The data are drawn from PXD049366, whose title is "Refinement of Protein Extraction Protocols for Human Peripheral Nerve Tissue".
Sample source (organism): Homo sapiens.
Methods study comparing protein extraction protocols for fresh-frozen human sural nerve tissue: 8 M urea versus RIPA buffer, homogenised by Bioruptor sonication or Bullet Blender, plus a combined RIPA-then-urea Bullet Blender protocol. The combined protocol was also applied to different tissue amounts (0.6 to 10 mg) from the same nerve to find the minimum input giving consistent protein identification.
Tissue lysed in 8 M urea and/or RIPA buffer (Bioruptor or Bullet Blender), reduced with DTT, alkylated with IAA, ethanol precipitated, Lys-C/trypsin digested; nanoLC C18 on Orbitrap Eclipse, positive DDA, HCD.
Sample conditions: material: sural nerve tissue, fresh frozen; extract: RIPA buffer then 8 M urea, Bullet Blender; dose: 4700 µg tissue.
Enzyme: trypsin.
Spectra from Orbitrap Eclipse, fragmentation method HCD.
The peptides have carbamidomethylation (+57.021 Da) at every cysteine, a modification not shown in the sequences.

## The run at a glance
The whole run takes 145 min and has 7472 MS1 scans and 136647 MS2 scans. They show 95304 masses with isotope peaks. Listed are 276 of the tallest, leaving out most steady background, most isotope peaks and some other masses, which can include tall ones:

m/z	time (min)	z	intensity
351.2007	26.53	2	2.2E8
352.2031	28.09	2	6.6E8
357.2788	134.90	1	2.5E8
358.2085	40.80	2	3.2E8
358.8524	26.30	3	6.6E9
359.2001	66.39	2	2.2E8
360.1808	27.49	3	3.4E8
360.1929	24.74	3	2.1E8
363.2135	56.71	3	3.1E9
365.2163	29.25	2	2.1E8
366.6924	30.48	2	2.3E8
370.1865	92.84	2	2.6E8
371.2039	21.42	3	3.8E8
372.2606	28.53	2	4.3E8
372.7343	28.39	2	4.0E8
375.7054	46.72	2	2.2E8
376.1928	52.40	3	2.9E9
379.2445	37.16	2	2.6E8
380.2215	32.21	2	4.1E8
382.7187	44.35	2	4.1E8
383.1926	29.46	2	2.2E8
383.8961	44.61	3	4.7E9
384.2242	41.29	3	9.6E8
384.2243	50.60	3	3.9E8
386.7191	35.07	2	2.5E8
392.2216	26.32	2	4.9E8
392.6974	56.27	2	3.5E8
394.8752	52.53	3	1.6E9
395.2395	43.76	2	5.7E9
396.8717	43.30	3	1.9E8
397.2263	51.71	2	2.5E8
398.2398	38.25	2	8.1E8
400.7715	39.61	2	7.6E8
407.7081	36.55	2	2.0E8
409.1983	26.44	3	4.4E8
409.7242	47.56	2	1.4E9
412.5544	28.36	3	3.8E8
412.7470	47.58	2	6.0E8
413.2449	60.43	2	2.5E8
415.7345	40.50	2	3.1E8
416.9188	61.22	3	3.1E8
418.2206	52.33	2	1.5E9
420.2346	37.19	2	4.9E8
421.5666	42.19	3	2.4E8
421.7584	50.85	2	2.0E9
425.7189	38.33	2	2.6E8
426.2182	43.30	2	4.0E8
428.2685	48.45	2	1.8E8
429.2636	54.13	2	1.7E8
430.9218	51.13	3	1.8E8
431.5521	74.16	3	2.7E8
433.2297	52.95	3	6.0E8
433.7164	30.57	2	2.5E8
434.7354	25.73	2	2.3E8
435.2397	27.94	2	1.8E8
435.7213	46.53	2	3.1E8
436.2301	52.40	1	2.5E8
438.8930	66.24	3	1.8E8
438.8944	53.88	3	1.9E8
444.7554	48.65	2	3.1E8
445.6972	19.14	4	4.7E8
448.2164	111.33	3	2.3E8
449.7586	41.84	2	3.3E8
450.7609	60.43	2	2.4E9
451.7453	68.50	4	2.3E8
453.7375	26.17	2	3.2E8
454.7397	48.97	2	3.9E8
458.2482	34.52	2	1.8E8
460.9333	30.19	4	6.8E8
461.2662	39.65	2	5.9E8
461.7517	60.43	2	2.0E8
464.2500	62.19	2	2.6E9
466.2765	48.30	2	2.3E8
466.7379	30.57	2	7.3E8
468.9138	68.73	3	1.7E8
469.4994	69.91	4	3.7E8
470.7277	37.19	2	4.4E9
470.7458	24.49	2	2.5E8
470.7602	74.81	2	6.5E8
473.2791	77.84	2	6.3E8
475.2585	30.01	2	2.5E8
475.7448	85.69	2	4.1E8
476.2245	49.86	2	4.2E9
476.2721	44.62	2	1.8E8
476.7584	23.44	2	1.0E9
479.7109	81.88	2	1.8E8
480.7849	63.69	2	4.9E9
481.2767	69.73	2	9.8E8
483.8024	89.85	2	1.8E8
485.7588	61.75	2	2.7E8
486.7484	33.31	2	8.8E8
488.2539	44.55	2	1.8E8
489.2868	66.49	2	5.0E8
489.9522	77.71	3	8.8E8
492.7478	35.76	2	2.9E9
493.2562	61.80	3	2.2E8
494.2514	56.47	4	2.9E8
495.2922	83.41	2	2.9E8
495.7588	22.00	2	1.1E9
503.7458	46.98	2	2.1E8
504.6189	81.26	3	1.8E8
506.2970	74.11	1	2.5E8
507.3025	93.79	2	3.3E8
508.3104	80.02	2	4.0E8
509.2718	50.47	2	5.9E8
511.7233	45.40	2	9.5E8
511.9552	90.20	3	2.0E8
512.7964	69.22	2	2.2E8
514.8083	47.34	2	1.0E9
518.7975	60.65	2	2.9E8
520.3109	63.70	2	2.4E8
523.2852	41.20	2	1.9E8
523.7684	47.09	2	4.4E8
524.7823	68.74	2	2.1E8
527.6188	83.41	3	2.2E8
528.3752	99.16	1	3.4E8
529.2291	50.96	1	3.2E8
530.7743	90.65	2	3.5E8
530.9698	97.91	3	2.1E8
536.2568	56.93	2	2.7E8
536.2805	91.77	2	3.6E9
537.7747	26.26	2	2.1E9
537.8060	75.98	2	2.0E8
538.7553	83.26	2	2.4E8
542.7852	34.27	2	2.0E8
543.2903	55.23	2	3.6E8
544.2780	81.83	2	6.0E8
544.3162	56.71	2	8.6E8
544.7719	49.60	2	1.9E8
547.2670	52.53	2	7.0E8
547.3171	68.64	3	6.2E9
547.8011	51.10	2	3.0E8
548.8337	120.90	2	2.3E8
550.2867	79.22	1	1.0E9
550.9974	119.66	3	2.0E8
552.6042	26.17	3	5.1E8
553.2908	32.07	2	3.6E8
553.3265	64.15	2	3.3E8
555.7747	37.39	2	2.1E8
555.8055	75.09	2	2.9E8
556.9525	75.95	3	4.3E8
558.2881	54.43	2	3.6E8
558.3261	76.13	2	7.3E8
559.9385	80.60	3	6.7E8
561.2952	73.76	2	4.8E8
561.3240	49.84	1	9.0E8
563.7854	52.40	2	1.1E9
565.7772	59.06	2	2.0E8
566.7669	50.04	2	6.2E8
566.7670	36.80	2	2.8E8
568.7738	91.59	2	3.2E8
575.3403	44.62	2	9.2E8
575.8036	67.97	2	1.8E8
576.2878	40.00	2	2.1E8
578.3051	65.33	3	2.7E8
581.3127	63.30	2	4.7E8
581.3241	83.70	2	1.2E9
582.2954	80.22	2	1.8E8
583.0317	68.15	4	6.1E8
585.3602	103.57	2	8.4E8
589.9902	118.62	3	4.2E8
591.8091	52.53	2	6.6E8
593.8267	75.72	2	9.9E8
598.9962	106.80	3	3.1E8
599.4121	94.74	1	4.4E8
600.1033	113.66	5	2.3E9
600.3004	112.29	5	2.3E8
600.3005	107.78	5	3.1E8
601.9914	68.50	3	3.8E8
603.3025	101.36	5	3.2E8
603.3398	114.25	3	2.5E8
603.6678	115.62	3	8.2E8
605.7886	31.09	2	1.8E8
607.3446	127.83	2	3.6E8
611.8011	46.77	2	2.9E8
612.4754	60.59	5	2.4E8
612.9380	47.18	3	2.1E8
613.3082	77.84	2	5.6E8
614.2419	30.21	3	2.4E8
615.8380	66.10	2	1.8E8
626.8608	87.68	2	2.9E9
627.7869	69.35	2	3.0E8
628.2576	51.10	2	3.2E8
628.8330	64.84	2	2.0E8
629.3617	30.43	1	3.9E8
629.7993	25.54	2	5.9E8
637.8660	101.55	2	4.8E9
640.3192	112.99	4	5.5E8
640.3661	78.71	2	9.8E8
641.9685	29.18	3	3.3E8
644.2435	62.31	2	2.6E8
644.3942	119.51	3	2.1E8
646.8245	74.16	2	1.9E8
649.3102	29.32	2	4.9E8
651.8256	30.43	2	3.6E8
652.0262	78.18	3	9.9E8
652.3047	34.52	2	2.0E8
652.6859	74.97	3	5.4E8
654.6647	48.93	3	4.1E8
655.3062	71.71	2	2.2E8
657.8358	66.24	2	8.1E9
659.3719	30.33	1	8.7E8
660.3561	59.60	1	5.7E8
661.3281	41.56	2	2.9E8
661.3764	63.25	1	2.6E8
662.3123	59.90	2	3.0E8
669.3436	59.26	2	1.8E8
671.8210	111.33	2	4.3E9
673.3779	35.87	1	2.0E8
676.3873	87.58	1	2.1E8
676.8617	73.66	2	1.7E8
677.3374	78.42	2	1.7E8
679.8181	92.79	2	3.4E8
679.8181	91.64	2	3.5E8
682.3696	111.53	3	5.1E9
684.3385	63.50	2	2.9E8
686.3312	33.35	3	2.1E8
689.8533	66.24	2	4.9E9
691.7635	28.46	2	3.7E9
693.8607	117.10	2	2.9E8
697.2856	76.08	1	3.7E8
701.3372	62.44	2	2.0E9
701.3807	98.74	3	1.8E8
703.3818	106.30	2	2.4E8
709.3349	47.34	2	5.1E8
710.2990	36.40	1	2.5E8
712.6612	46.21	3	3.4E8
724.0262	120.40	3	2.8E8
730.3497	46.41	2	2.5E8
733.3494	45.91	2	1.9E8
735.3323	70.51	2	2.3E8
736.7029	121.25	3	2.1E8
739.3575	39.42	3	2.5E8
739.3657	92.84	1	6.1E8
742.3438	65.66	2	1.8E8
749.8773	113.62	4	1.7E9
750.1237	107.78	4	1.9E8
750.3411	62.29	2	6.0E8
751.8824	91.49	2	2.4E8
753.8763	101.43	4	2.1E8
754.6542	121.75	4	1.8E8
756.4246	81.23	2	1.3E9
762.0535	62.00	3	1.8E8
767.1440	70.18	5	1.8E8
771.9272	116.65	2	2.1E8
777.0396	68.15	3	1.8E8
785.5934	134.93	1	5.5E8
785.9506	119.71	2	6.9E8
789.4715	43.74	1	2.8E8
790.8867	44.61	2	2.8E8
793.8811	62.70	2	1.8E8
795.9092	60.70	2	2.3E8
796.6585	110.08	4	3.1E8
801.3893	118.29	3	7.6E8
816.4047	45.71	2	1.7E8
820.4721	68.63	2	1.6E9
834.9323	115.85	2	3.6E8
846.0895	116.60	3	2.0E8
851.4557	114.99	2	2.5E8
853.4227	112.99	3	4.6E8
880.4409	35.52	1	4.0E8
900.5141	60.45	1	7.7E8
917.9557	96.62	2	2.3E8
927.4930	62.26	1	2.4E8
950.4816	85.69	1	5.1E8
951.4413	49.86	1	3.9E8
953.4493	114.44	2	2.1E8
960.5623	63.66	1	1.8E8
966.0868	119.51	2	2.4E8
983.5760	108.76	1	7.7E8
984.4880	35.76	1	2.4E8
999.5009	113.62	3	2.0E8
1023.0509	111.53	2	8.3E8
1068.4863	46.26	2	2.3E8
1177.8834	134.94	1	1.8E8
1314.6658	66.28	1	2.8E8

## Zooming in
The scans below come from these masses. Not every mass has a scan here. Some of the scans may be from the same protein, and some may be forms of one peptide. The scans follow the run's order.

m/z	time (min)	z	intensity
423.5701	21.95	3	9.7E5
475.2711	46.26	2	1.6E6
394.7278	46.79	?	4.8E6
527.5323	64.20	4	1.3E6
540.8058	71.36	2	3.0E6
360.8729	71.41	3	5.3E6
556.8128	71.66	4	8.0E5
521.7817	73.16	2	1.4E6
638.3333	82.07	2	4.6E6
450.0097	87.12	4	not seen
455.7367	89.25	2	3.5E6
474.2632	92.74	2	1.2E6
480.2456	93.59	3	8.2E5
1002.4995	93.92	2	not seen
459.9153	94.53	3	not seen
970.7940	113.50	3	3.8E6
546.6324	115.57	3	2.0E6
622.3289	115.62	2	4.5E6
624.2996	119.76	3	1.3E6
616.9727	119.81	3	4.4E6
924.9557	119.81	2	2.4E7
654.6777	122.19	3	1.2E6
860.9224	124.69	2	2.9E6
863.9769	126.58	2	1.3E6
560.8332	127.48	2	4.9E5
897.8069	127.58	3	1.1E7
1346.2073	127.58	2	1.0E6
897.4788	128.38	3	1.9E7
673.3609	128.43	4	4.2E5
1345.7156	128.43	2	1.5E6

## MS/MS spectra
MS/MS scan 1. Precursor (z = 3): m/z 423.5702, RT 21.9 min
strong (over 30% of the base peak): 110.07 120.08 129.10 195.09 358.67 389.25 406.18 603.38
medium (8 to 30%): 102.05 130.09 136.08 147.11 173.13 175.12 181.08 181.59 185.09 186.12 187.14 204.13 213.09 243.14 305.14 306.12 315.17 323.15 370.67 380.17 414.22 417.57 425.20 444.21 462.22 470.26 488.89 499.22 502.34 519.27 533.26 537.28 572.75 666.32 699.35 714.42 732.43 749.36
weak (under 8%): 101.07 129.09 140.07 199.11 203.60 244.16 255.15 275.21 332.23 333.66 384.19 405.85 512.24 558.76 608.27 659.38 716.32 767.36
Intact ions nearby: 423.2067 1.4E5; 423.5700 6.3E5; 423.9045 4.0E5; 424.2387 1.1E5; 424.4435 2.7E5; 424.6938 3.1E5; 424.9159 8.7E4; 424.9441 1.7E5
Fragment matches: {"y1 +K": 147.11, "y2 +K": 275.21, "y3 +G": 332.23, "y4 +G": 389.25, "y5 +L": 502.34, "y6 +T": 603.38, "y7 +E": 732.43, "b2 +HG": 195.09, "b3 +Q": 323.15, "b5 +TL": 537.28, "b6 +E": 666.32, "b6^2+": 333.66, "b7 +T": 767.36, "b7^2+": 384.19, "y1-H2O": 129.10, "y1-NH3": 130.09, "y7-H2O": 714.42, "b3-H2O": 305.14, "b3-NH3": 306.12, "b4-H2O": 406.18, "b4-H2O^2+": 203.60, "b5-H2O": 519.27, "b7-H2O": 749.36, "prec-H2O^3+": 417.57, "internal-GK": 186.12, "internal-GGK": 243.14, "imm Q": 101.07, "imm E": 102.05, "imm H": 110.07}
Candidate sequences:
* HGQTLETLGGKK	confident, 99%
Source protein: Transforming growth factor-beta-induced protein ig-h3 (TGFBI, Q15582)

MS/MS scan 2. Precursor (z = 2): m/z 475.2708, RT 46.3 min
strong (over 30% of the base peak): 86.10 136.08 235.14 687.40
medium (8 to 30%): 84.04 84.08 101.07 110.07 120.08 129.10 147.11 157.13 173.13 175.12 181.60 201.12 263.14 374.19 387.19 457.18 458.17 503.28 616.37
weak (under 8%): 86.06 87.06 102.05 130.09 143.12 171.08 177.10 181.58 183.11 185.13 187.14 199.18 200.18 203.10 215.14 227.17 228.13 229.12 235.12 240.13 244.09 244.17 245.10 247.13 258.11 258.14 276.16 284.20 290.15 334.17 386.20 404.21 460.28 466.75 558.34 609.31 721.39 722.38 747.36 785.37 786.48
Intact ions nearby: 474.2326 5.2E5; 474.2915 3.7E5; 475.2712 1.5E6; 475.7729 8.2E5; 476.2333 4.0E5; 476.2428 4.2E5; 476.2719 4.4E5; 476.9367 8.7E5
Fragment matches: {"y1 +K": 147.11, "y2 +E": 276.16, "y3 +Q": 404.21, "y4 +V": 503.28, "y5 +L": 616.37, "y6 +A": 687.40, "y7 +V": 786.48, "b2 +YV": 263.14, "b3 +A": 334.17, "y1-H2O": 129.10, "y1-NH3": 130.09, "y2-H2O": 258.14, "y3-H2O": 386.20, "y3-NH3": 387.19, "a2": 235.14, "internal-AL-CO": 157.13, "internal-AL": 185.13, "internal-VQ": 228.13, "internal-QE": 258.11, "internal-VAL": 284.20, "imm E-H2O": 84.04, "imm K-NH3": 84.08, "imm L/I": 86.10, "imm Q": 101.07, "imm E": 102.05, "imm Y": 136.08}
Candidate sequences:
* YVALVQEK	confident, 98%
Source protein: Coatomer subunit beta (COPB1, P53618) (or a close relative)

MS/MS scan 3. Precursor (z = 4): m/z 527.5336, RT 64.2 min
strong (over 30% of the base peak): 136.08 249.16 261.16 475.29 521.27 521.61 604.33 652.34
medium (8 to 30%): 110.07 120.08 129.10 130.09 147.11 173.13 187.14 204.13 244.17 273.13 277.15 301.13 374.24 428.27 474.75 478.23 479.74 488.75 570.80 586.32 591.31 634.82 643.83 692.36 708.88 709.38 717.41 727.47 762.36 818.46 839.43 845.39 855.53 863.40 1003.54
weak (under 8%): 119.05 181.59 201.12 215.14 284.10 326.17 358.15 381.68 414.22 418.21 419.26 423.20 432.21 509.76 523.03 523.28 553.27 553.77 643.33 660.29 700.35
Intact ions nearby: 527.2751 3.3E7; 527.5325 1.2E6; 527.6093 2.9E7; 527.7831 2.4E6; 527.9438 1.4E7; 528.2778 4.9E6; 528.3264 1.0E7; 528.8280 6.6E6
Fragment matches: {"y1 +K": 147.11, "y2 +G": 204.13, "y3 +G": 261.16, "y4 +L": 374.24, "y5 +T": 475.29, "y6 +E": 604.33, "y7 +L": 717.41, "y8 +T": 818.46, "y10 +GQ": 1003.54, "y11^2+ +H": 570.80, "y12^2+ +Y": 652.34, "y13^2+ +L": 708.88, "y1-H2O": 129.10, "y1-NH3": 130.09, "y6-H2O": 586.32, "y12-H2O^2+": 643.33, "prec-H2O^4+": 523.03, "prec-NH3^4+": 523.28, "internal-TL-CO": 187.14, "internal-TL": 215.14, "internal-YL-CO": 249.16, "internal-YH-CO": 273.13, "internal-YL": 277.15, "internal-YH": 301.13, "internal-YHG": 358.15, "internal-LYH": 414.22, "imm H": 110.07, "imm Y": 136.08, "y12-H2O^2+ M+1": 643.83, "y13^2+ M+1": 709.38}
Candidate sequences:
* QLASKYLYHGQTLETLGGK	confident, 99%
Source protein: Transforming growth factor-beta-induced protein ig-h3 (TGFBI, Q15582)

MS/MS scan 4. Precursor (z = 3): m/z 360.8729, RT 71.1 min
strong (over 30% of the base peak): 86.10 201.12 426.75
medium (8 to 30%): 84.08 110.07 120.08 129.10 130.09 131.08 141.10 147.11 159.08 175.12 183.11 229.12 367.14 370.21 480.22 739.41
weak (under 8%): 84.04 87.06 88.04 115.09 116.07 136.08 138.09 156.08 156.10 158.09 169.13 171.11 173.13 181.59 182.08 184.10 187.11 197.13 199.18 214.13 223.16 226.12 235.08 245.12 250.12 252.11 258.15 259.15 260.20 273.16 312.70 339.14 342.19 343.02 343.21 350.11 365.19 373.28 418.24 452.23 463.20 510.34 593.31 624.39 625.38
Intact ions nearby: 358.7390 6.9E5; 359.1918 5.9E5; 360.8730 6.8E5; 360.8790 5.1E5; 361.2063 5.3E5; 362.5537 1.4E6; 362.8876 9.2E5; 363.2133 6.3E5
Fragment matches: {"y1 +K": 147.11, "y2 +L": 260.20, "y3 +I": 373.28, "y4 +H": 510.34, "y5 +N": 624.39, "y5^2+": 312.70, "y6 +N[Deamidated]": 739.41, "y6^2+": 370.21, "y7^2+ +L": 426.75, "b2 +DL": 229.12, "y1-H2O": 129.10, "y1-NH3": 130.09, "y7-NH3^2+": 418.24, "a1": 88.04, "a2": 201.12, "internal-NH": 252.11, "internal-NHI": 365.19, "internal-N[Deamidated]NH": 367.14, "internal-LN[Deamidated]NH": 480.22, "imm K-NH3": 84.08, "imm L/I": 86.10, "imm N": 87.06, "imm H": 110.07}
Candidate sequences:
* DLLN[Deamidated]NHILK	probable, 95%
Source protein: Transforming growth factor-beta-induced protein ig-h3 (TGFBI, Q15582)

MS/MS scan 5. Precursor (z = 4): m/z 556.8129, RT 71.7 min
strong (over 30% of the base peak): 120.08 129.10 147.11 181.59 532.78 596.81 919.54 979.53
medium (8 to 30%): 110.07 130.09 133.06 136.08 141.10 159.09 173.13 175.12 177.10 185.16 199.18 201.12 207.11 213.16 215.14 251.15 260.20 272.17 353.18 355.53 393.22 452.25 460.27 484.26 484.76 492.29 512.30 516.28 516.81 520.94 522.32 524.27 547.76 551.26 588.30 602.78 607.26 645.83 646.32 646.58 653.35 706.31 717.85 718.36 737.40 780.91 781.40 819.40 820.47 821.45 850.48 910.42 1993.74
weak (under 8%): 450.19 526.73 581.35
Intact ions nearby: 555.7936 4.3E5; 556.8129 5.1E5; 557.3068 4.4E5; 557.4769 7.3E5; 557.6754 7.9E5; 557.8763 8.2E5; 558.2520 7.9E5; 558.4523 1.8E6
Fragment matches: {"y1 +R": 175.12, "y8^2+": 484.26, "y9^2+ +P": 532.78, "y9^3+": 355.53, "y10^2+ +Q": 596.81, "y11^2+ +L": 653.35, "b4": 393.22, "b5 +V": 492.29, "b8 +ITN": 820.47, "b9 +V": 919.54, "b9^2+": 460.27, "y6-H2O": 781.40, "y9-NH3^2+": 524.27, "y10-NH3^2+": 588.30, "a2": 129.10, "imm H": 110.07, "y8^2+ M+1": 484.76}
Candidate sequences:
* GVVHVITNVLQPPANRPQER	probable, 90%
Source protein: Transforming growth factor-beta-induced protein ig-h3 (TGFBI, Q15582)

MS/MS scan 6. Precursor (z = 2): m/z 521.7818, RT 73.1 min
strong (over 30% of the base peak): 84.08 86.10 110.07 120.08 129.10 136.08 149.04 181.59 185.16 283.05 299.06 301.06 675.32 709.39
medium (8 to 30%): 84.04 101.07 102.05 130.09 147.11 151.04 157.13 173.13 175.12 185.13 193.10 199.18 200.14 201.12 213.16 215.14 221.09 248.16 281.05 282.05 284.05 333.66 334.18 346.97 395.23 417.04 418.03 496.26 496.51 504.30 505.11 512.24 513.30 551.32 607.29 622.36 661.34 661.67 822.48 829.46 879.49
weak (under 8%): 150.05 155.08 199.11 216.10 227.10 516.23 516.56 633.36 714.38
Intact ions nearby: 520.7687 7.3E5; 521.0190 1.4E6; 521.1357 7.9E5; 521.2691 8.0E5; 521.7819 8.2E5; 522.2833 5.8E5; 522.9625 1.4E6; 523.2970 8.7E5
Fragment matches: {"y1 +K": 147.11, "y2 +T": 248.16, "y3 +F": 395.23, "y5 +GV": 551.32, "y6 +A": 622.36, "y7 +S": 709.39, "y8 +L": 822.48, "y9 +G": 879.49, "b2 +YG": 221.09, "b3 +L": 334.18, "y1-H2O": 129.10, "y1-NH3": 130.09, "a2": 193.10, "internal-SAG": 216.10, "imm K-NH3": 84.08, "imm L/I": 86.10, "imm F": 120.08, "imm Y": 136.08}
Candidate sequences:
* YGLSAGVFTK	confident, 99%
Source protein: Aldehyde dehydrogenase 1A1 (ALDH1A1, P00352)

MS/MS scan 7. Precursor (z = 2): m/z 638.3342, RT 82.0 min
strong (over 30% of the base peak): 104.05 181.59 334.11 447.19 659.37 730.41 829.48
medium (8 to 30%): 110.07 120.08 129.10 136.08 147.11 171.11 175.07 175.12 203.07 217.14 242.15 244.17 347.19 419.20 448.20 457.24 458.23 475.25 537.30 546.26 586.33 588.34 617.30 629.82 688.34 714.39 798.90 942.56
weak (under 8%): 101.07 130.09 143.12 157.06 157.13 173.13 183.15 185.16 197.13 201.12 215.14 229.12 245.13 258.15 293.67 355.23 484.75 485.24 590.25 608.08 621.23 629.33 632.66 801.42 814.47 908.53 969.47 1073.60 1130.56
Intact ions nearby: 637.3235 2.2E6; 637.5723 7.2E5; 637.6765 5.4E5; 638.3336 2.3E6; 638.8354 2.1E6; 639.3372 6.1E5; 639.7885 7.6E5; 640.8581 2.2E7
Fragment matches: {"y1 +K": 147.11, "y3 +AE": 347.19, "y4 +Q": 475.25, "y5 +I": 588.34, "y6 +A": 659.37, "y7 +A": 730.41, "y8 +V": 829.48, "y9 +I": 942.56, "y10 +M": 1073.60, "y10^2+": 537.30, "b2 +SD": 203.07, "b3 +M": 334.11, "b4 +I": 447.19, "b5 +V": 546.26, "b6 +A": 617.30, "b7 +A": 688.34, "b8 +I": 801.42, "y1-H2O": 129.10, "y1-NH3": 130.09, "y2-H2O": 258.15, "y4-H2O": 457.24, "y4-NH3": 458.23, "a2": 175.07, "a4": 419.20, "prec-H2O^2+": 629.33, "prec-NH3^2+": 629.82, "internal-VA-CO": 143.12, "internal-VA": 171.11, "internal-MI-CO": 217.14, "internal-IQ": 242.15, "internal-MI": 245.13, "internal-IVAA": 355.23, "imm Q": 101.07, "imm M": 104.05}
Candidate sequences:
* SDMIVAAIQAEK	confident, 99%
Source protein: Histone H1.0 (H1-0, P07305)

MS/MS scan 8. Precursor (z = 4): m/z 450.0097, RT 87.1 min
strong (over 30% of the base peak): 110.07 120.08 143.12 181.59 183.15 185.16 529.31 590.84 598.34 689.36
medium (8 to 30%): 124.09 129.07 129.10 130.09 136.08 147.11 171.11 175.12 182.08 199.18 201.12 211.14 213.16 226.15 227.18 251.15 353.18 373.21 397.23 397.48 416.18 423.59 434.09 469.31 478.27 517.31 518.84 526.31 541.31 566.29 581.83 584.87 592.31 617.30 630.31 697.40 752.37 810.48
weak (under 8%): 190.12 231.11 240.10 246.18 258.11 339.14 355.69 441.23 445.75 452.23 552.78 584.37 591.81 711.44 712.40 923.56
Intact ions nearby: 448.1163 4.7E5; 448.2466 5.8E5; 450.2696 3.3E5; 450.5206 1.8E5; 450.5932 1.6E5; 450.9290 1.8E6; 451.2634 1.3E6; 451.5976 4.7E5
Fragment matches: {"y1 +K": 147.11, "y3 +PE": 373.21, "y6 +LPK": 711.44, "y8^2+ +LI": 469.31, "y9^2+ +V": 518.84, "y10^2+ +M": 584.37, "y11^3+ +T": 423.59, "b4": 416.18, "b6 +IT": 630.31, "y1-H2O": 129.10, "y1-NH3": 130.09, "prec-NH3^4+": 445.75}
Candidate sequences:
* KGDDITMVLILPKPEK	probable, 90%
Source protein: Antithrombin-III (SERPINC1, P01008)

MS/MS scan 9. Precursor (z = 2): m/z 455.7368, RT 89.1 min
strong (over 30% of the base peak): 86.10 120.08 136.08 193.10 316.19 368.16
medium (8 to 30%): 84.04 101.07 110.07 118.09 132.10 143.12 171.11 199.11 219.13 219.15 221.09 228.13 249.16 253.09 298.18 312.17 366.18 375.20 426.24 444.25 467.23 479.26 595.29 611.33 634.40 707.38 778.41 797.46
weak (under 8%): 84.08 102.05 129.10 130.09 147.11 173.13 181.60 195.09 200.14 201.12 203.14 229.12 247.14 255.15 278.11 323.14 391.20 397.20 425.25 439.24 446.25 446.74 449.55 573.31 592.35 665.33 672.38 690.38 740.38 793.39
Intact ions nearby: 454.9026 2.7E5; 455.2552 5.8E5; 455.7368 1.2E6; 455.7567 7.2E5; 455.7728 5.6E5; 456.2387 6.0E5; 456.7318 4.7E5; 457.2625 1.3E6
Fragment matches: {"y1 +V": 118.09, "y2 +T": 219.13, "y3 +P": 316.19, "y4 +Q": 444.25, "y6 +FV": 690.38, "b2 +GY": 221.09, "b3 +F": 368.16, "b4 +V": 467.23, "b5 +Q": 595.29, "b7 +PT": 793.39, "y2-H2O": 201.12, "y3-H2O": 298.18, "y4-H2O": 426.24, "y6-H2O": 672.38, "a2": 193.10, "a4": 439.24, "internal-PT-CO": 171.11, "internal-PT": 199.11, "internal-VQ-CO": 200.14, "internal-FV-CO": 219.15, "internal-VQ": 228.13, "internal-FV": 247.14, "internal-FVQ": 375.20, "imm Q-NH3": 84.04, "imm Q": 101.07, "imm F": 120.08, "imm Y": 136.08}
Candidate sequences:
* GYFVQPTV	confident, 99%
Source protein: Aldehyde dehydrogenase 1A1 (ALDH1A1, P00352)

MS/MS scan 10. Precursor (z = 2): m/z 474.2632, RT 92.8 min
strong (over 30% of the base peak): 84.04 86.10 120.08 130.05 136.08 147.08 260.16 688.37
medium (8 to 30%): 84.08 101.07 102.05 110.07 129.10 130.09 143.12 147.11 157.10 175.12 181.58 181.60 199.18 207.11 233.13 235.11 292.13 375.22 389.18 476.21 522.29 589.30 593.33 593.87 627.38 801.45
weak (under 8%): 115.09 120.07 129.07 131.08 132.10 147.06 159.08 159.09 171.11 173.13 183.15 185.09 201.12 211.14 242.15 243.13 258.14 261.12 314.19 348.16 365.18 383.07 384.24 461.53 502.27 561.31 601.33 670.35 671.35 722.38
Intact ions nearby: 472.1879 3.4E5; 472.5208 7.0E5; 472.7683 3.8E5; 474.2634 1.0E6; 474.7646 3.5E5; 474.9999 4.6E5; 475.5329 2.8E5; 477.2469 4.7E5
Fragment matches: {"y1 +Q": 147.08, "y2 +L": 260.16, "b2 +SP": 185.09, "b3 +Y": 348.16, "b4 +Q": 476.21, "b5 +L": 589.30, "b6 +V": 688.37, "b7 +L": 801.45, "y1-H2O": 129.07, "y1-NH3": 130.05, "y2-H2O": 242.15, "y2-NH3": 243.13, "b6-H2O": 670.35, "b6-NH3": 671.35, "a2": 157.10, "internal-PY-CO": 233.13, "internal-PY": 261.12, "internal-YQ": 292.13, "internal-PYQ": 389.18, "internal-PYQL": 502.27, "internal-PYQLV": 601.33, "imm Q-NH3": 84.04, "imm L/I": 86.10, "imm Q": 101.07, "imm Y": 136.08}
Candidate sequences:
* SPYQLVLQ	confident, 99%
Source protein: Transforming growth factor-beta-induced protein ig-h3 (TGFBI, Q15582)

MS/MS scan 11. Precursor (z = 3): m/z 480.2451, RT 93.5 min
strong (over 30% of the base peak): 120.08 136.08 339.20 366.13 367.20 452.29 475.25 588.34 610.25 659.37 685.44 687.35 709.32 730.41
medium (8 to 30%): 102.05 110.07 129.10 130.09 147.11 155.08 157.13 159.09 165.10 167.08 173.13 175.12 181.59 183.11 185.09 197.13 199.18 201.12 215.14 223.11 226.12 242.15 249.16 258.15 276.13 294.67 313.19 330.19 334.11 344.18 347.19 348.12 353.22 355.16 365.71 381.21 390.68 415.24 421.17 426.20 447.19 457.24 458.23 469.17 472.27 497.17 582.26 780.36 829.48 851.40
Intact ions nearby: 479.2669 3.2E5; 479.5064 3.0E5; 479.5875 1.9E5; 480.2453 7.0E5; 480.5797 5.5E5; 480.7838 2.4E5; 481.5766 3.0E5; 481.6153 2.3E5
Relative to scan 7, this peptide measures about 163.06 Da heavier. The peaks in common include scan 7's y1, y3, y4, y5, y6, y7 and y8. Moved by the same mass: scan 7's b2 to 366.13 (b3 here), b3 to 497.17 (b4 here), b4 to 610.25 (b5 here), b5 to 709.32 (b6 here), b6 to 780.36 (b7 here).
Fragment matches: {"y1 +K": 147.11, "y3 +AE": 347.19, "y4 +Q": 475.25, "y5 +I": 588.34, "y5^2+": 294.67, "y6 +A": 659.37, "y6^2+": 330.19, "y7 +A": 730.41, "y7^2+": 365.71, "y8 +V": 829.48, "y8^2+": 415.24, "b3 +YSD": 366.13, "b4 +M": 497.17, "b5 +I": 610.25, "b6 +V": 709.32, "b7 +A": 780.36, "b8 +A": 851.40, "y1-H2O": 129.10, "y1-NH3": 130.09, "y2-H2O": 258.15, "y4-H2O": 457.24, "y4-NH3": 458.23, "b3-H2O": 348.12, "a2": 223.11, "a4": 469.17, "a5": 582.26, "internal-IQ": 242.15, "internal-AIQ": 313.19, "internal-SDM": 334.11, "internal-SDMI": 447.19, "imm E": 102.05, "imm Y": 136.08}
Candidate sequences:
* YSDMIVAAIQAEK	confident, 99%
Source protein: Histone H1.0 (H1-0, P07305)

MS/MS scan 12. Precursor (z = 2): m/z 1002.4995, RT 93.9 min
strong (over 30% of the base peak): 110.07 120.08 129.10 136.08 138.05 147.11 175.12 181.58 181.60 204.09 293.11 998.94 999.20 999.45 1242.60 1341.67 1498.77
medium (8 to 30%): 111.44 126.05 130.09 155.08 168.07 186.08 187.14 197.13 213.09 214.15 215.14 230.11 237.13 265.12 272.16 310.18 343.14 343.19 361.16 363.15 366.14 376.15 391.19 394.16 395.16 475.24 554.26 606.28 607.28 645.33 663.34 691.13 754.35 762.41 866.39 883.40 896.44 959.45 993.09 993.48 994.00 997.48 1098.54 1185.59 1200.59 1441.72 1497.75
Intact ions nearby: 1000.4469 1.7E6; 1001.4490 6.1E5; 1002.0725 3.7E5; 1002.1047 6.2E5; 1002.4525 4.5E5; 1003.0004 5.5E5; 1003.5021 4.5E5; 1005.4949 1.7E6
Fragment matches: {"y1 +R": 175.12, "y3 +TD": 391.19, "y4 +Y": 554.26, "y7 +TQL": 896.44, "y8 +T": 997.48, "y9 +T": 1098.54, "y10 +S": 1185.59, "y11 +G": 1242.60, "y12 +V": 1341.67, "y14 +GV": 1497.75, "b2 +YE": 293.11, "b3 +T": 394.16, "b6 +LGV": 663.34, "b7 +V": 762.41, "b3-H2O": 376.15, "b6-H2O": 645.33, "a2": 265.12, "prec-H2O^2+": 993.48, "prec-NH3^2+": 994.00, "internal-TLG": 272.16, "imm Y": 136.08, "y14 M+1": 1498.77}
Candidate sequences:
* YETLGVVGSTTTQLYTDR	confident, 99%
Source protein: Transforming growth factor-beta-induced protein ig-h3 (TGFBI, Q15582)

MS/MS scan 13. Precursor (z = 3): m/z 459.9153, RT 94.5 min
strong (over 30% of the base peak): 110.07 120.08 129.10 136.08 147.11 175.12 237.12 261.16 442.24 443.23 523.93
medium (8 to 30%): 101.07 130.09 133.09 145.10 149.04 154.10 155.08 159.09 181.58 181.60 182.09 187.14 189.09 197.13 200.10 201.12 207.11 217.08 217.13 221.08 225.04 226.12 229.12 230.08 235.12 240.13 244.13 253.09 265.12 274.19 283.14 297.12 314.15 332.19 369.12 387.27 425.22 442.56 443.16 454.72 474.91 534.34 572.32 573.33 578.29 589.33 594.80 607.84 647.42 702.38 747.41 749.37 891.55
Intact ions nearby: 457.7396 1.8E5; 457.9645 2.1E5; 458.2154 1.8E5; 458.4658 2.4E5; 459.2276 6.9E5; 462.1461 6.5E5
Fragment matches: {"y1 +R": 175.12, "y2 +V": 274.19, "y3 +L": 387.27, "y4 +F": 534.34, "y5 +I": 647.42, "y7 +PF": 891.55, "y9^2+ +DH": 572.32, "y10^2+ +A": 607.84, "a2": 207.11, "imm H": 110.07, "imm F": 120.08, "imm Y": 136.08}
Candidate sequences:
* YADHPFIFLVR	confident, 99%
Source protein: Serpin H1 (SERPINH1, P50454)

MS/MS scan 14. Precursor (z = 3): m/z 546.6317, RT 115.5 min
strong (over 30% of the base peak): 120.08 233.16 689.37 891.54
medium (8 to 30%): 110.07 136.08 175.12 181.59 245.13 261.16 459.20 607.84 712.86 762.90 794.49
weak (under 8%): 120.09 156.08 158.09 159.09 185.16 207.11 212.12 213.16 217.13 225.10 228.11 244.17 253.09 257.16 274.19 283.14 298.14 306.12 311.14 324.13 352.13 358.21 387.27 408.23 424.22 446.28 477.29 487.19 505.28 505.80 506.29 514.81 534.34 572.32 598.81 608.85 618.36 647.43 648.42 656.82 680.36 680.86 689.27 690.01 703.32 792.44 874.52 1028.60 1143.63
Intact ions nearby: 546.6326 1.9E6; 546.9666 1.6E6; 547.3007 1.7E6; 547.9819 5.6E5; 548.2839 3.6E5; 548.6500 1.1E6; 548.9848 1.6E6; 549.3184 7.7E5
Against scan 13, this peptide measures about 260.15 Da heavier. Shared peaks include that scan's y1, y2, y3, y4, y5, y7, y9^2+ and y10^2+.
Fragment matches: {"y1 +R": 175.12, "y2 +V": 274.19, "y3 +L": 387.27, "y4 +F": 534.34, "y5 +I": 647.43, "y6 +F": 794.49, "y7 +P": 891.54, "y7^2+": 446.28, "y8 +H": 1028.60, "y8^2+": 514.81, "y9 +D": 1143.63, "y9^2+": 572.32, "y10^2+ +A": 607.84, "y11^2+ +Y": 689.37, "y12^2+ +F": 762.90, "b2 +LF": 261.16, "b3 +Y": 424.22, "y1-NH3": 158.09, "y2-NH3": 257.16, "y7-NH3": 874.52, "y8-NH3^2+": 506.29, "y11-H2O^2+": 680.36, "a2": 233.16, "internal-LV-CO": 185.16, "internal-LV": 213.16, "internal-PF-CO": 217.13, "internal-DH-CO": 225.10, "internal-PF": 245.13, "internal-DH": 253.09, "internal-FY-CO": 283.14, "internal-FY": 311.14, "internal-ADH": 324.13, "internal-PFI": 358.21, "internal-FIF": 408.23, "internal-YADH": 487.19, "internal-PFIF": 505.28, "internal-PFIFL": 618.36, "imm H": 110.07, "imm F": 120.08, "imm Y": 136.08, "y11-H2O^2+ M+1": 680.86}
Candidate sequences:
* LFYADHPFIFLVR	confident, 99%
Source protein: Serpin H1 (SERPINH1, P50454)

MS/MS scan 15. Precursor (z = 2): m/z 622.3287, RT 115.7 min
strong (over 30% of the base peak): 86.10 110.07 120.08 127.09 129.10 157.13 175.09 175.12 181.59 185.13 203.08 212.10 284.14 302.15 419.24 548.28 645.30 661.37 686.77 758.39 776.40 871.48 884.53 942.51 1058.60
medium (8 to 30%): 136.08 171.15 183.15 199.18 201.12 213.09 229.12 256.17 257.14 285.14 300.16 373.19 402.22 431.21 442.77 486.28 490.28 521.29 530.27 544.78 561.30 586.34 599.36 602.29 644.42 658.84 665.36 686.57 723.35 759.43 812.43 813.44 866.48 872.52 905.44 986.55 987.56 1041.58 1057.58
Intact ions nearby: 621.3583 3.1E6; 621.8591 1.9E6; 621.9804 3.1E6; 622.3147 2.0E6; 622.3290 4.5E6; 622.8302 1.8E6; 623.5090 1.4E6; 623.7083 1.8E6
Fragment matches: {"y2 +HQ": 284.14, "y3 +F": 431.21, "y4 +V": 530.27, "y5 +D": 645.30, "y6 +I": 758.39, "y7 +L": 871.48, "y8 +A": 942.51, "y9 +V": 1041.58, "y9^2+": 521.29, "b2 +AM": 203.08, "b3 +V": 302.15, "b4 +A": 373.19, "b5 +L": 486.28, "b6 +I": 599.36, "a2": 175.09, "imm L/I": 86.10, "imm H": 110.07, "imm F": 120.08}
Candidate sequences:
* AMVALIDVFHQ	confident, 99%
Source protein: Protein S100-B (S100B, P04271)

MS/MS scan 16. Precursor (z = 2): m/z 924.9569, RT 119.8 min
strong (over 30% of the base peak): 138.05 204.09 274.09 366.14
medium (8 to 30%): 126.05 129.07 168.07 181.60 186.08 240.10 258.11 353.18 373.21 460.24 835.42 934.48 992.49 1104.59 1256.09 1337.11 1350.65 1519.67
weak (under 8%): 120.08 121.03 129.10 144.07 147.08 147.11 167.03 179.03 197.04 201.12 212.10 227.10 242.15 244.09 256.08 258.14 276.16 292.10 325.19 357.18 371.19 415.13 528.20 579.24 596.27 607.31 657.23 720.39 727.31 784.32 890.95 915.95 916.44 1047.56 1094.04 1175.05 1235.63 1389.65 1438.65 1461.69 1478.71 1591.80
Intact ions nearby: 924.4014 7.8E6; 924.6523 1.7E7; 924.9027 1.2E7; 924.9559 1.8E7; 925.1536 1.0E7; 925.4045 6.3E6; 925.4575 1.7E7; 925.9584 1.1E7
Fragment matches: {"y1 +K": 147.11, "y2 +E": 276.16, "y3 +P": 373.21, "y4 +S": 460.24, "y5 +F": 607.31, "y6 +L": 720.39, "y7 +D": 835.42, "y8 +V": 934.48, "y9 +L": 1047.56, "y10 +G": 1104.59, "y11 +M": 1235.63, "y12 +D": 1350.65, "y13 +Q": 1478.71, "y14 +L": 1591.80, "b2 +EQ": 258.11, "b3 +L": 371.19, "b12": 1389.65, "y1-H2O": 129.10, "y2-H2O": 258.14, "y13-NH3": 1461.69, "b2-H2O": 240.10, "b3-H2O": 353.18, "b5-H2O": 596.27, "b6-H2O": 727.31, "b7-H2O": 784.32, "prec-H2O^2+": 915.95, "prec-NH3^2+": 916.44, "internal-LQD": 357.18, "imm F": 120.08}
Candidate sequences:
* EQLQDMGLVDLFSPEK	confident, 99%
Source protein: Antithrombin-III (SERPINC1, P01008)

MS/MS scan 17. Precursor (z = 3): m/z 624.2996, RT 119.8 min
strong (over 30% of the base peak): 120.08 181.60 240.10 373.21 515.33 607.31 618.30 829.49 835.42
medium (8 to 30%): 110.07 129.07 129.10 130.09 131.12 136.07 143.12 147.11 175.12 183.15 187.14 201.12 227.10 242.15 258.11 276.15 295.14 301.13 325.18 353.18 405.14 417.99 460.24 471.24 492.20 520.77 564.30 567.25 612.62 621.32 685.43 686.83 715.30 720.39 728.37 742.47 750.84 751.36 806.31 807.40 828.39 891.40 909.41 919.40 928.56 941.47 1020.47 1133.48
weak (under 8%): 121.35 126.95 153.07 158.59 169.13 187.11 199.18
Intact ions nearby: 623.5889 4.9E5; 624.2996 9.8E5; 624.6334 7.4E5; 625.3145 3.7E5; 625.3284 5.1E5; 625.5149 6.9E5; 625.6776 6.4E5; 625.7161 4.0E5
Compared with scan 16, the neutral mass is about 21.98 Da heavier. The peaks in common include scan 16's b2, y1, y2, y3, y4, y5, y6 and y7.
Fragment matches: {"y1 +K": 147.11, "y2 +E": 276.15, "y3 +P": 373.21, "y3^2+": 187.11, "y4 +S": 460.24, "y5 +F": 607.31, "y6 +L": 720.39, "y7 +D": 835.42, "y12^2+": 686.83, "y13^2+ +Q": 750.84, "y14^2+ +L": 807.40, "b2 +EQ": 258.11, "y1-H2O": 129.10, "y1-NH3": 130.09, "b2-H2O": 240.10, "b3-H2O": 353.18, "b7-H2O": 806.31, "b8-H2O": 919.40, "b10-H2O": 1133.48, "prec-H2O^3+": 618.30, "internal-PE": 227.10, "internal-QL": 242.15, "imm F": 120.08}
Candidate sequences:
* EQLQDMGLVDLFSPEK with a sodium ion in place of a proton (+21.982 Da); the site is not settled	probable, 90%
Source protein: Antithrombin-III (SERPINC1, P01008)

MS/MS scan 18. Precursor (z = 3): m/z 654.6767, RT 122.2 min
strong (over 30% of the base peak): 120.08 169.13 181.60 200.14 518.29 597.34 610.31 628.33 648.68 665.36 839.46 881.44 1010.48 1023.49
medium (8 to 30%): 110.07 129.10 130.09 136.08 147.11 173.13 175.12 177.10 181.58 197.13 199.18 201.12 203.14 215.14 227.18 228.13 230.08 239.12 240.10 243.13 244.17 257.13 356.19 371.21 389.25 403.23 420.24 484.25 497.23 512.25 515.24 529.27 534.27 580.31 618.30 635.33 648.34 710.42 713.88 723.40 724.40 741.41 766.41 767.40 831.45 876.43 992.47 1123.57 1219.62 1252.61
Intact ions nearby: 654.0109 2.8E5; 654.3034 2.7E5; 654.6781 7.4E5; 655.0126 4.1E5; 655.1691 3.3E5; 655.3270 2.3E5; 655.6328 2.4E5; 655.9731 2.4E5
Fragment matches: {"y1 +R": 175.12, "y3 +TL": 389.25, "y4 +E": 518.29, "y5 +F": 665.36, "y6 +T": 766.41, "y7 +D": 881.44, "y8 +E": 1010.48, "y9 +I": 1123.57, "y10 +E": 1252.61, "b2 +NI": 228.13, "b3 +Q": 356.19, "b4 +Q": 484.25, "b5 +I": 597.34, "b6 +I": 710.42, "b7 +E": 839.46, "y5-NH3": 648.34, "y8-H2O": 992.47, "y8-NH3^2+": 497.23, "b5-NH3": 580.31, "a2": 200.14, "prec-H2O^3+": 648.68, "internal-TL-H2O": 197.13, "internal-II-CO": 199.18, "internal-TL": 215.14, "internal-II": 227.18, "internal-IE": 243.13, "internal-QQ": 257.13, "imm F": 120.08}
Candidate sequences:
* NIQQIIEIEDTFETLR	confident, 99%
Source protein: Transforming growth factor-beta-induced protein ig-h3 (TGFBI, Q15582)

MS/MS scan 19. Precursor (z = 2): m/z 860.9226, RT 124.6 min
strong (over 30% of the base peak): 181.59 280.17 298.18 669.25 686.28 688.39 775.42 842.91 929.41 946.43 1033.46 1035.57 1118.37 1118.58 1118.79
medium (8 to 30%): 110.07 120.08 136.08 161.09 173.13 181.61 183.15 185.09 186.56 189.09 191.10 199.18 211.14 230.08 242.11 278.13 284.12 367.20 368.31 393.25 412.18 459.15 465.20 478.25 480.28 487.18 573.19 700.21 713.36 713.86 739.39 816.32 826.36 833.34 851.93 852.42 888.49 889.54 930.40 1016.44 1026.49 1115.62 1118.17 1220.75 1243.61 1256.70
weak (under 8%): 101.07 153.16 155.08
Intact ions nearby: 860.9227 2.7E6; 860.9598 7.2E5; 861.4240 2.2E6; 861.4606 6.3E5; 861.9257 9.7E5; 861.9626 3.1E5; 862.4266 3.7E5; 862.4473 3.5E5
Fragment matches: {"y2 +TA": 191.10, "y3 +S": 278.13, "y5 +SI": 478.25, "y7 +PL": 688.39, "y8 +S": 775.42, "y9 +L": 888.49, "y10 +F": 1035.57, "b2 +ND": 230.08, "b4 +ND": 459.15, "b5 +N": 573.19, "b6 +I": 686.28, "b7 +F": 833.34, "b8 +L": 946.43, "b9 +S": 1033.46, "b11 +PL": 1243.61, "b6-NH3": 669.25, "b7-NH3": 816.32, "b8-NH3": 929.41, "b9-NH3": 1016.44, "prec-H2O^2+": 851.93, "prec-NH3^2+": 852.42, "internal-ST-CO": 161.09, "internal-PL-CO": 183.15, "internal-SP": 185.09, "internal-ST": 189.09, "internal-PL": 211.14, "internal-LSP-H2O": 280.17, "internal-LSP": 298.18, "imm F": 120.08}
Candidate sequences:
* NDNDNIFLSPLSISTA	confident, 99%
Source protein: Antithrombin-III (SERPINC1, P01008)

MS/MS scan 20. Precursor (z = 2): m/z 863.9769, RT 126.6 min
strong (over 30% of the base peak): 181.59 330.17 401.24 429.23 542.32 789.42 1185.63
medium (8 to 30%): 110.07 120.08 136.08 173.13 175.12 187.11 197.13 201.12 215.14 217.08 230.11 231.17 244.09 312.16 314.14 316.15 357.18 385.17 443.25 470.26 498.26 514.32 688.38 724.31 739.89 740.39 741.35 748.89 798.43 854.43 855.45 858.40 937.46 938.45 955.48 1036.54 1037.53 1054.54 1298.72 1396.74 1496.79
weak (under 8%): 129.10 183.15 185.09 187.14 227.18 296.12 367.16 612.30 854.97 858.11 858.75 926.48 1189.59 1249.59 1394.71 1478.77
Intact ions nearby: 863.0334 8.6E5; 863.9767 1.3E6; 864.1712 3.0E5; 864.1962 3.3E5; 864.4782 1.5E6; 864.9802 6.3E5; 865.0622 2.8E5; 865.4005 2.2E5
Fragment matches: {"y2 +VL": 231.17, "y6": 688.38, "y11": 1185.63, "y12 +I": 1298.72, "b2 +IT": 215.14, "b3 +D": 330.17, "b4 +V": 429.23, "b5 +I": 542.32, "b8 +PSE": 855.45, "b9 +A": 926.48, "b14": 1496.79, "b2-H2O": 197.13, "b3-H2O": 312.16, "b14-H2O": 1478.77, "a2": 187.14, "a4": 401.24, "a5": 514.32, "prec-H2O^2+": 854.97, "internal-PSE-H2O": 296.12, "internal-PSE": 314.14, "internal-TDV": 316.15, "internal-INE": 357.18, "internal-PSEA": 385.17, "internal-ELTV": 443.25, "internal-INEL": 470.26, "internal-PSEAI": 498.26, "internal-PSEAIN": 612.30}
Candidate sequences:
* ITDVIPSEAINELTVL	confident, 99%
Source protein: Antithrombin-III (SERPINC1, P01008)

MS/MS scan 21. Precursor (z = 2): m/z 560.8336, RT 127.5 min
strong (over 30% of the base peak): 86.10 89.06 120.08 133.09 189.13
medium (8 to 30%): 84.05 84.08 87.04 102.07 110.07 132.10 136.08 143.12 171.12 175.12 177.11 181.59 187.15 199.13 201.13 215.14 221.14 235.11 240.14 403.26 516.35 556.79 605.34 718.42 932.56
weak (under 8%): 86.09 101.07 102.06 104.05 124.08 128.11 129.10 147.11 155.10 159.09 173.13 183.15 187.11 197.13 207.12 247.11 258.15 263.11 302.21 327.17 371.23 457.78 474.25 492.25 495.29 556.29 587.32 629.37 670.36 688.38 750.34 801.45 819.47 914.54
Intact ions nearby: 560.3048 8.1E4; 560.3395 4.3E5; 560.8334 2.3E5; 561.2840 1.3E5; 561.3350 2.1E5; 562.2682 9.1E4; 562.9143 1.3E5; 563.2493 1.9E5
Fragment matches: {"y1 +L": 132.10, "y3 +VA": 302.21, "y4 +T": 403.26, "y5 +L": 516.35, "b2 +AY": 235.11, "b5 +VAS": 492.25, "b6 +L": 605.34, "b7 +L": 718.42, "b8 +T": 819.47, "b6-H2O": 587.32, "b8-H2O": 801.45, "a2": 207.12, "internal-VASL": 371.23, "imm L/I": 86.10, "imm Y": 136.08}
Candidate sequences:
* AYVASLLTVAL	confident, 99%
Source protein: Plexin-B1 (PLXNB1, O43157)

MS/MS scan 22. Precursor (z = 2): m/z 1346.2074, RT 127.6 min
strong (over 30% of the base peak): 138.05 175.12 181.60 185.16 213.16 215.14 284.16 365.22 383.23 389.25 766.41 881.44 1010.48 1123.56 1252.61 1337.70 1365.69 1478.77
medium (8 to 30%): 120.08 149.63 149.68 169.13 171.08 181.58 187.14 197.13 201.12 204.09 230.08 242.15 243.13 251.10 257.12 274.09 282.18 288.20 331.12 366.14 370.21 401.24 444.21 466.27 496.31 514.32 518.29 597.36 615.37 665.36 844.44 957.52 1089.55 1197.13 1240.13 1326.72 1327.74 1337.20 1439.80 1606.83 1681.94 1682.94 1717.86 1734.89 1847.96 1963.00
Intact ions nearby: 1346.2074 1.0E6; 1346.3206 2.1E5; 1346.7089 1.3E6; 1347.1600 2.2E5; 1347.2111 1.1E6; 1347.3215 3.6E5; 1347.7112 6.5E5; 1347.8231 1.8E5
Compared with scan 18, this peptide measures about 729.39 Da heavier. Shared peaks include scan 18's y3, y4, y5, y6, y7, y8, y9 and y10. Shifted by that mass: that scan's b2 to 957.52 (b9 here), b5 to 1326.72 (b12 here), b6 to 1439.80 (b13 here).
Fragment matches: {"y1 +R": 175.12, "y2 +L": 288.20, "y3 +T": 389.25, "y4 +E": 518.29, "y5 +F": 665.36, "y6 +T": 766.41, "y7 +D": 881.44, "y8 +E": 1010.48, "y9 +I": 1123.56, "y10 +E": 1252.61, "y11 +I": 1365.69, "y12 +I": 1478.77, "y13 +Q": 1606.83, "y14 +Q": 1734.89, "y15 +I": 1847.96, "y16 +N[Deamidated]": 1963.00, "y18^2+ +TN": 1089.55, "y21^2+ +STI": 1240.13, "b2 +VI": 213.16, "b4 +ST": 401.24, "b5 +I": 514.32, "b6 +T": 615.37, "b8 +NN[Deamidated]": 844.44, "b9 +I": 957.52, "b12 +QQI": 1326.72, "b13 +I": 1439.80, "b15 +EI": 1681.94, "y14-NH3": 1717.86, "b3-H2O": 282.18, "b4-H2O": 383.23, "b5-H2O": 496.31, "b6-H2O": 597.36, "a2": 185.16, "prec-H2O^2+": 1337.20, "prec-NH3^2+": 1337.70, "internal-TI-CO": 187.14, "internal-TI-H2O": 197.13, "internal-IS": 201.12, "internal-TI": 215.14, "internal-NN[Deamidated]": 230.08, "internal-IQ": 242.15, "internal-IE": 243.13, "internal-QQ": 257.12, "internal-TNN[Deamidated]": 331.12, "internal-IQQ": 370.21, "internal-ITNN[Deamidated]": 444.21, "imm F": 120.08, "b15 M+1": 1682.94}
Candidate sequences:
* VISTITNN[Deamidated]IQQIIEIEDTFETLR	probable, 95%
Source protein: Transforming growth factor-beta-induced protein ig-h3 (TGFBI, Q15582)

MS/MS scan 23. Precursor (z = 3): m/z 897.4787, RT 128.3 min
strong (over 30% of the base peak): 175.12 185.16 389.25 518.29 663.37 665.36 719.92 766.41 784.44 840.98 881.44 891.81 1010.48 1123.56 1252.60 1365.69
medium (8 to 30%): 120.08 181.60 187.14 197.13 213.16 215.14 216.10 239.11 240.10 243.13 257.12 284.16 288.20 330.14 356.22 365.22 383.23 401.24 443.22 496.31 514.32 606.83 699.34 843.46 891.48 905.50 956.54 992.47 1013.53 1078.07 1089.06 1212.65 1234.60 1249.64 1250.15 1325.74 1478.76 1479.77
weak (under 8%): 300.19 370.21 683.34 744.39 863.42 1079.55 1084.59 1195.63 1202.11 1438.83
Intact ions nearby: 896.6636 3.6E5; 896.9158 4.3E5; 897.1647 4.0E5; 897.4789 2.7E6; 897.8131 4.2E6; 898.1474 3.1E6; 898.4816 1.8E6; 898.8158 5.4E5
Relative to scan 22, the neutral mass is about 0.99 Da lighter. The peaks in common include scan 22's y5, y6, y7, y8, y9, y10, y11 and y12. Moved by the same mass, divided by the ion's charge: that scan's b8 to 843.46, b9 to 956.54, b12 to 1325.74, b13 to 1438.83, y18^2+ to 1089.06.
Fragment matches: {"y1 +R": 175.12, "y2 +L": 288.20, "y3 +T": 389.25, "y4 +E": 518.29, "y5 +F": 665.36, "y6 +T": 766.41, "y7 +D": 881.44, "y8 +E": 1010.48, "y9 +I": 1123.56, "y10 +E": 1252.60, "y11 +I": 1365.69, "y12 +I": 1478.76, "y18^2+": 1089.06, "b2 +VI": 213.16, "b3 +S": 300.19, "b4 +T": 401.24, "b5 +I": 514.32, "b8 +TNN": 843.46, "b9 +I": 956.54, "b10 +Q": 1084.59, "b11 +Q": 1212.65, "b12 +I": 1325.74, "b13 +I": 1438.83, "y7-H2O": 863.42, "y8-H2O": 992.47, "y10-H2O": 1234.60, "b4-H2O": 383.23, "b5-H2O": 496.31, "b11-NH3": 1195.63, "a2": 185.16, "prec-H2O^3+": 891.48, "prec-NH3^3+": 891.81, "internal-TI-CO": 187.14, "internal-TI-H2O": 197.13, "internal-TI": 215.14, "internal-TN": 216.10, "internal-IE": 243.13, "internal-QQ": 257.12, "internal-TNN": 330.14, "internal-IIE": 356.22, "internal-IQQ": 370.21, "internal-ITNN": 443.22, "imm F": 120.08, "y12 M+1": 1479.77}
Candidate sequences:
* VISTITNNIQQIIEIEDTFETLR	confident, 99%
Source protein: Transforming growth factor-beta-induced protein ig-h3 (TGFBI, Q15582)

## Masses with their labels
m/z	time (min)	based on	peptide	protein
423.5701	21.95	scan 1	HGQTLETLGGKK	TGFBI
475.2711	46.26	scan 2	YVALVQEK	COPB1 (or a close relative)
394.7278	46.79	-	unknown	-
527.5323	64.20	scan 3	QLASKYLYHGQTLETLGGK	TGFBI
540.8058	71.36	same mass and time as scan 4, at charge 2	DLLN[Deamidated]NHILK	TGFBI
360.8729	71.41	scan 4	DLLN[Deamidated]NHILK	TGFBI
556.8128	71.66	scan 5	GVVHVITNVLQPPANRPQER	TGFBI
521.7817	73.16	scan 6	YGLSAGVFTK	ALDH1A1
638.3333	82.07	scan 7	SDMIVAAIQAEK	H1-0
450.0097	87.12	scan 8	KGDDITMVLILPKPEK	SERPINC1
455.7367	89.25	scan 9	GYFVQPTV	ALDH1A1
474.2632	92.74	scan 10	SPYQLVLQ	TGFBI
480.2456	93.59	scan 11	YSDMIVAAIQAEK	H1-0
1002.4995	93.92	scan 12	YETLGVVGSTTTQLYTDR	TGFBI
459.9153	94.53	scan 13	YADHPFIFLVR	SERPINH1
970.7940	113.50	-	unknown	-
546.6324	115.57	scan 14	LFYADHPFIFLVR	SERPINH1
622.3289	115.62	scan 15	AMVALIDVFHQ	S100B
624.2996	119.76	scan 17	EQLQDMGLVDLFSPEK with a sodium ion in place of a proton (+21.982 Da); the site is not settled	SERPINC1
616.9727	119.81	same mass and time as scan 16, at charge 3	EQLQDMGLVDLFSPEK	SERPINC1
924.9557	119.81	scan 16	EQLQDMGLVDLFSPEK	SERPINC1
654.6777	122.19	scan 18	NIQQIIEIEDTFETLR	TGFBI
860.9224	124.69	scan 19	NDNDNIFLSPLSISTA	SERPINC1
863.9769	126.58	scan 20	ITDVIPSEAINELTVL	SERPINC1
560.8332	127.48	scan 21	AYVASLLTVAL	PLXNB1
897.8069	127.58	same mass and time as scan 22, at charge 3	VISTITNN[Deamidated]IQQIIEIEDTFETLR	TGFBI
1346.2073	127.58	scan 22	VISTITNN[Deamidated]IQQIIEIEDTFETLR	TGFBI
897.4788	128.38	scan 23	VISTITNNIQQIIEIEDTFETLR	TGFBI
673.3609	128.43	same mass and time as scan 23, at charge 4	VISTITNNIQQIIEIEDTFETLR	TGFBI
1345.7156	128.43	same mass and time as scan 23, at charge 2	VISTITNNIQQIIEIEDTFETLR	TGFBI

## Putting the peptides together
- Scans 1, 3, 4, 5, 10, 12, 18, 22 and 23: 8 peptides of Transforming growth factor-beta-induced protein ig-h3 (TGFBI, Q15582). These scans cover residues 28-35, 107-124, 235-257, 305-313, 443-462 and 623-642 of its 683 residues.
- Scans 6 and 9: 2 peptides of Aldehyde dehydrogenase 1A1 (ALDH1A1, P00352). These scans cover residues 379-386 and 426-435 of its 501 residues.
- Scans 7 and 11: 2 peptides of Histone H1.0 (H1-0, P07305). These scans cover residues 28-40 of its 194 residues.
- Scans 8, 16, 17, 19 and 20: 4 peptides of Antithrombin-III (SERPINC1, P01008). These scans cover residues 103-118, 230-245, 307-322 and 365-380 of its 464 residues.
- Scans 13 and 14: 2 peptides of Serpin H1 (SERPINH1, P50454). These scans cover residues 381-393 of its 418 residues.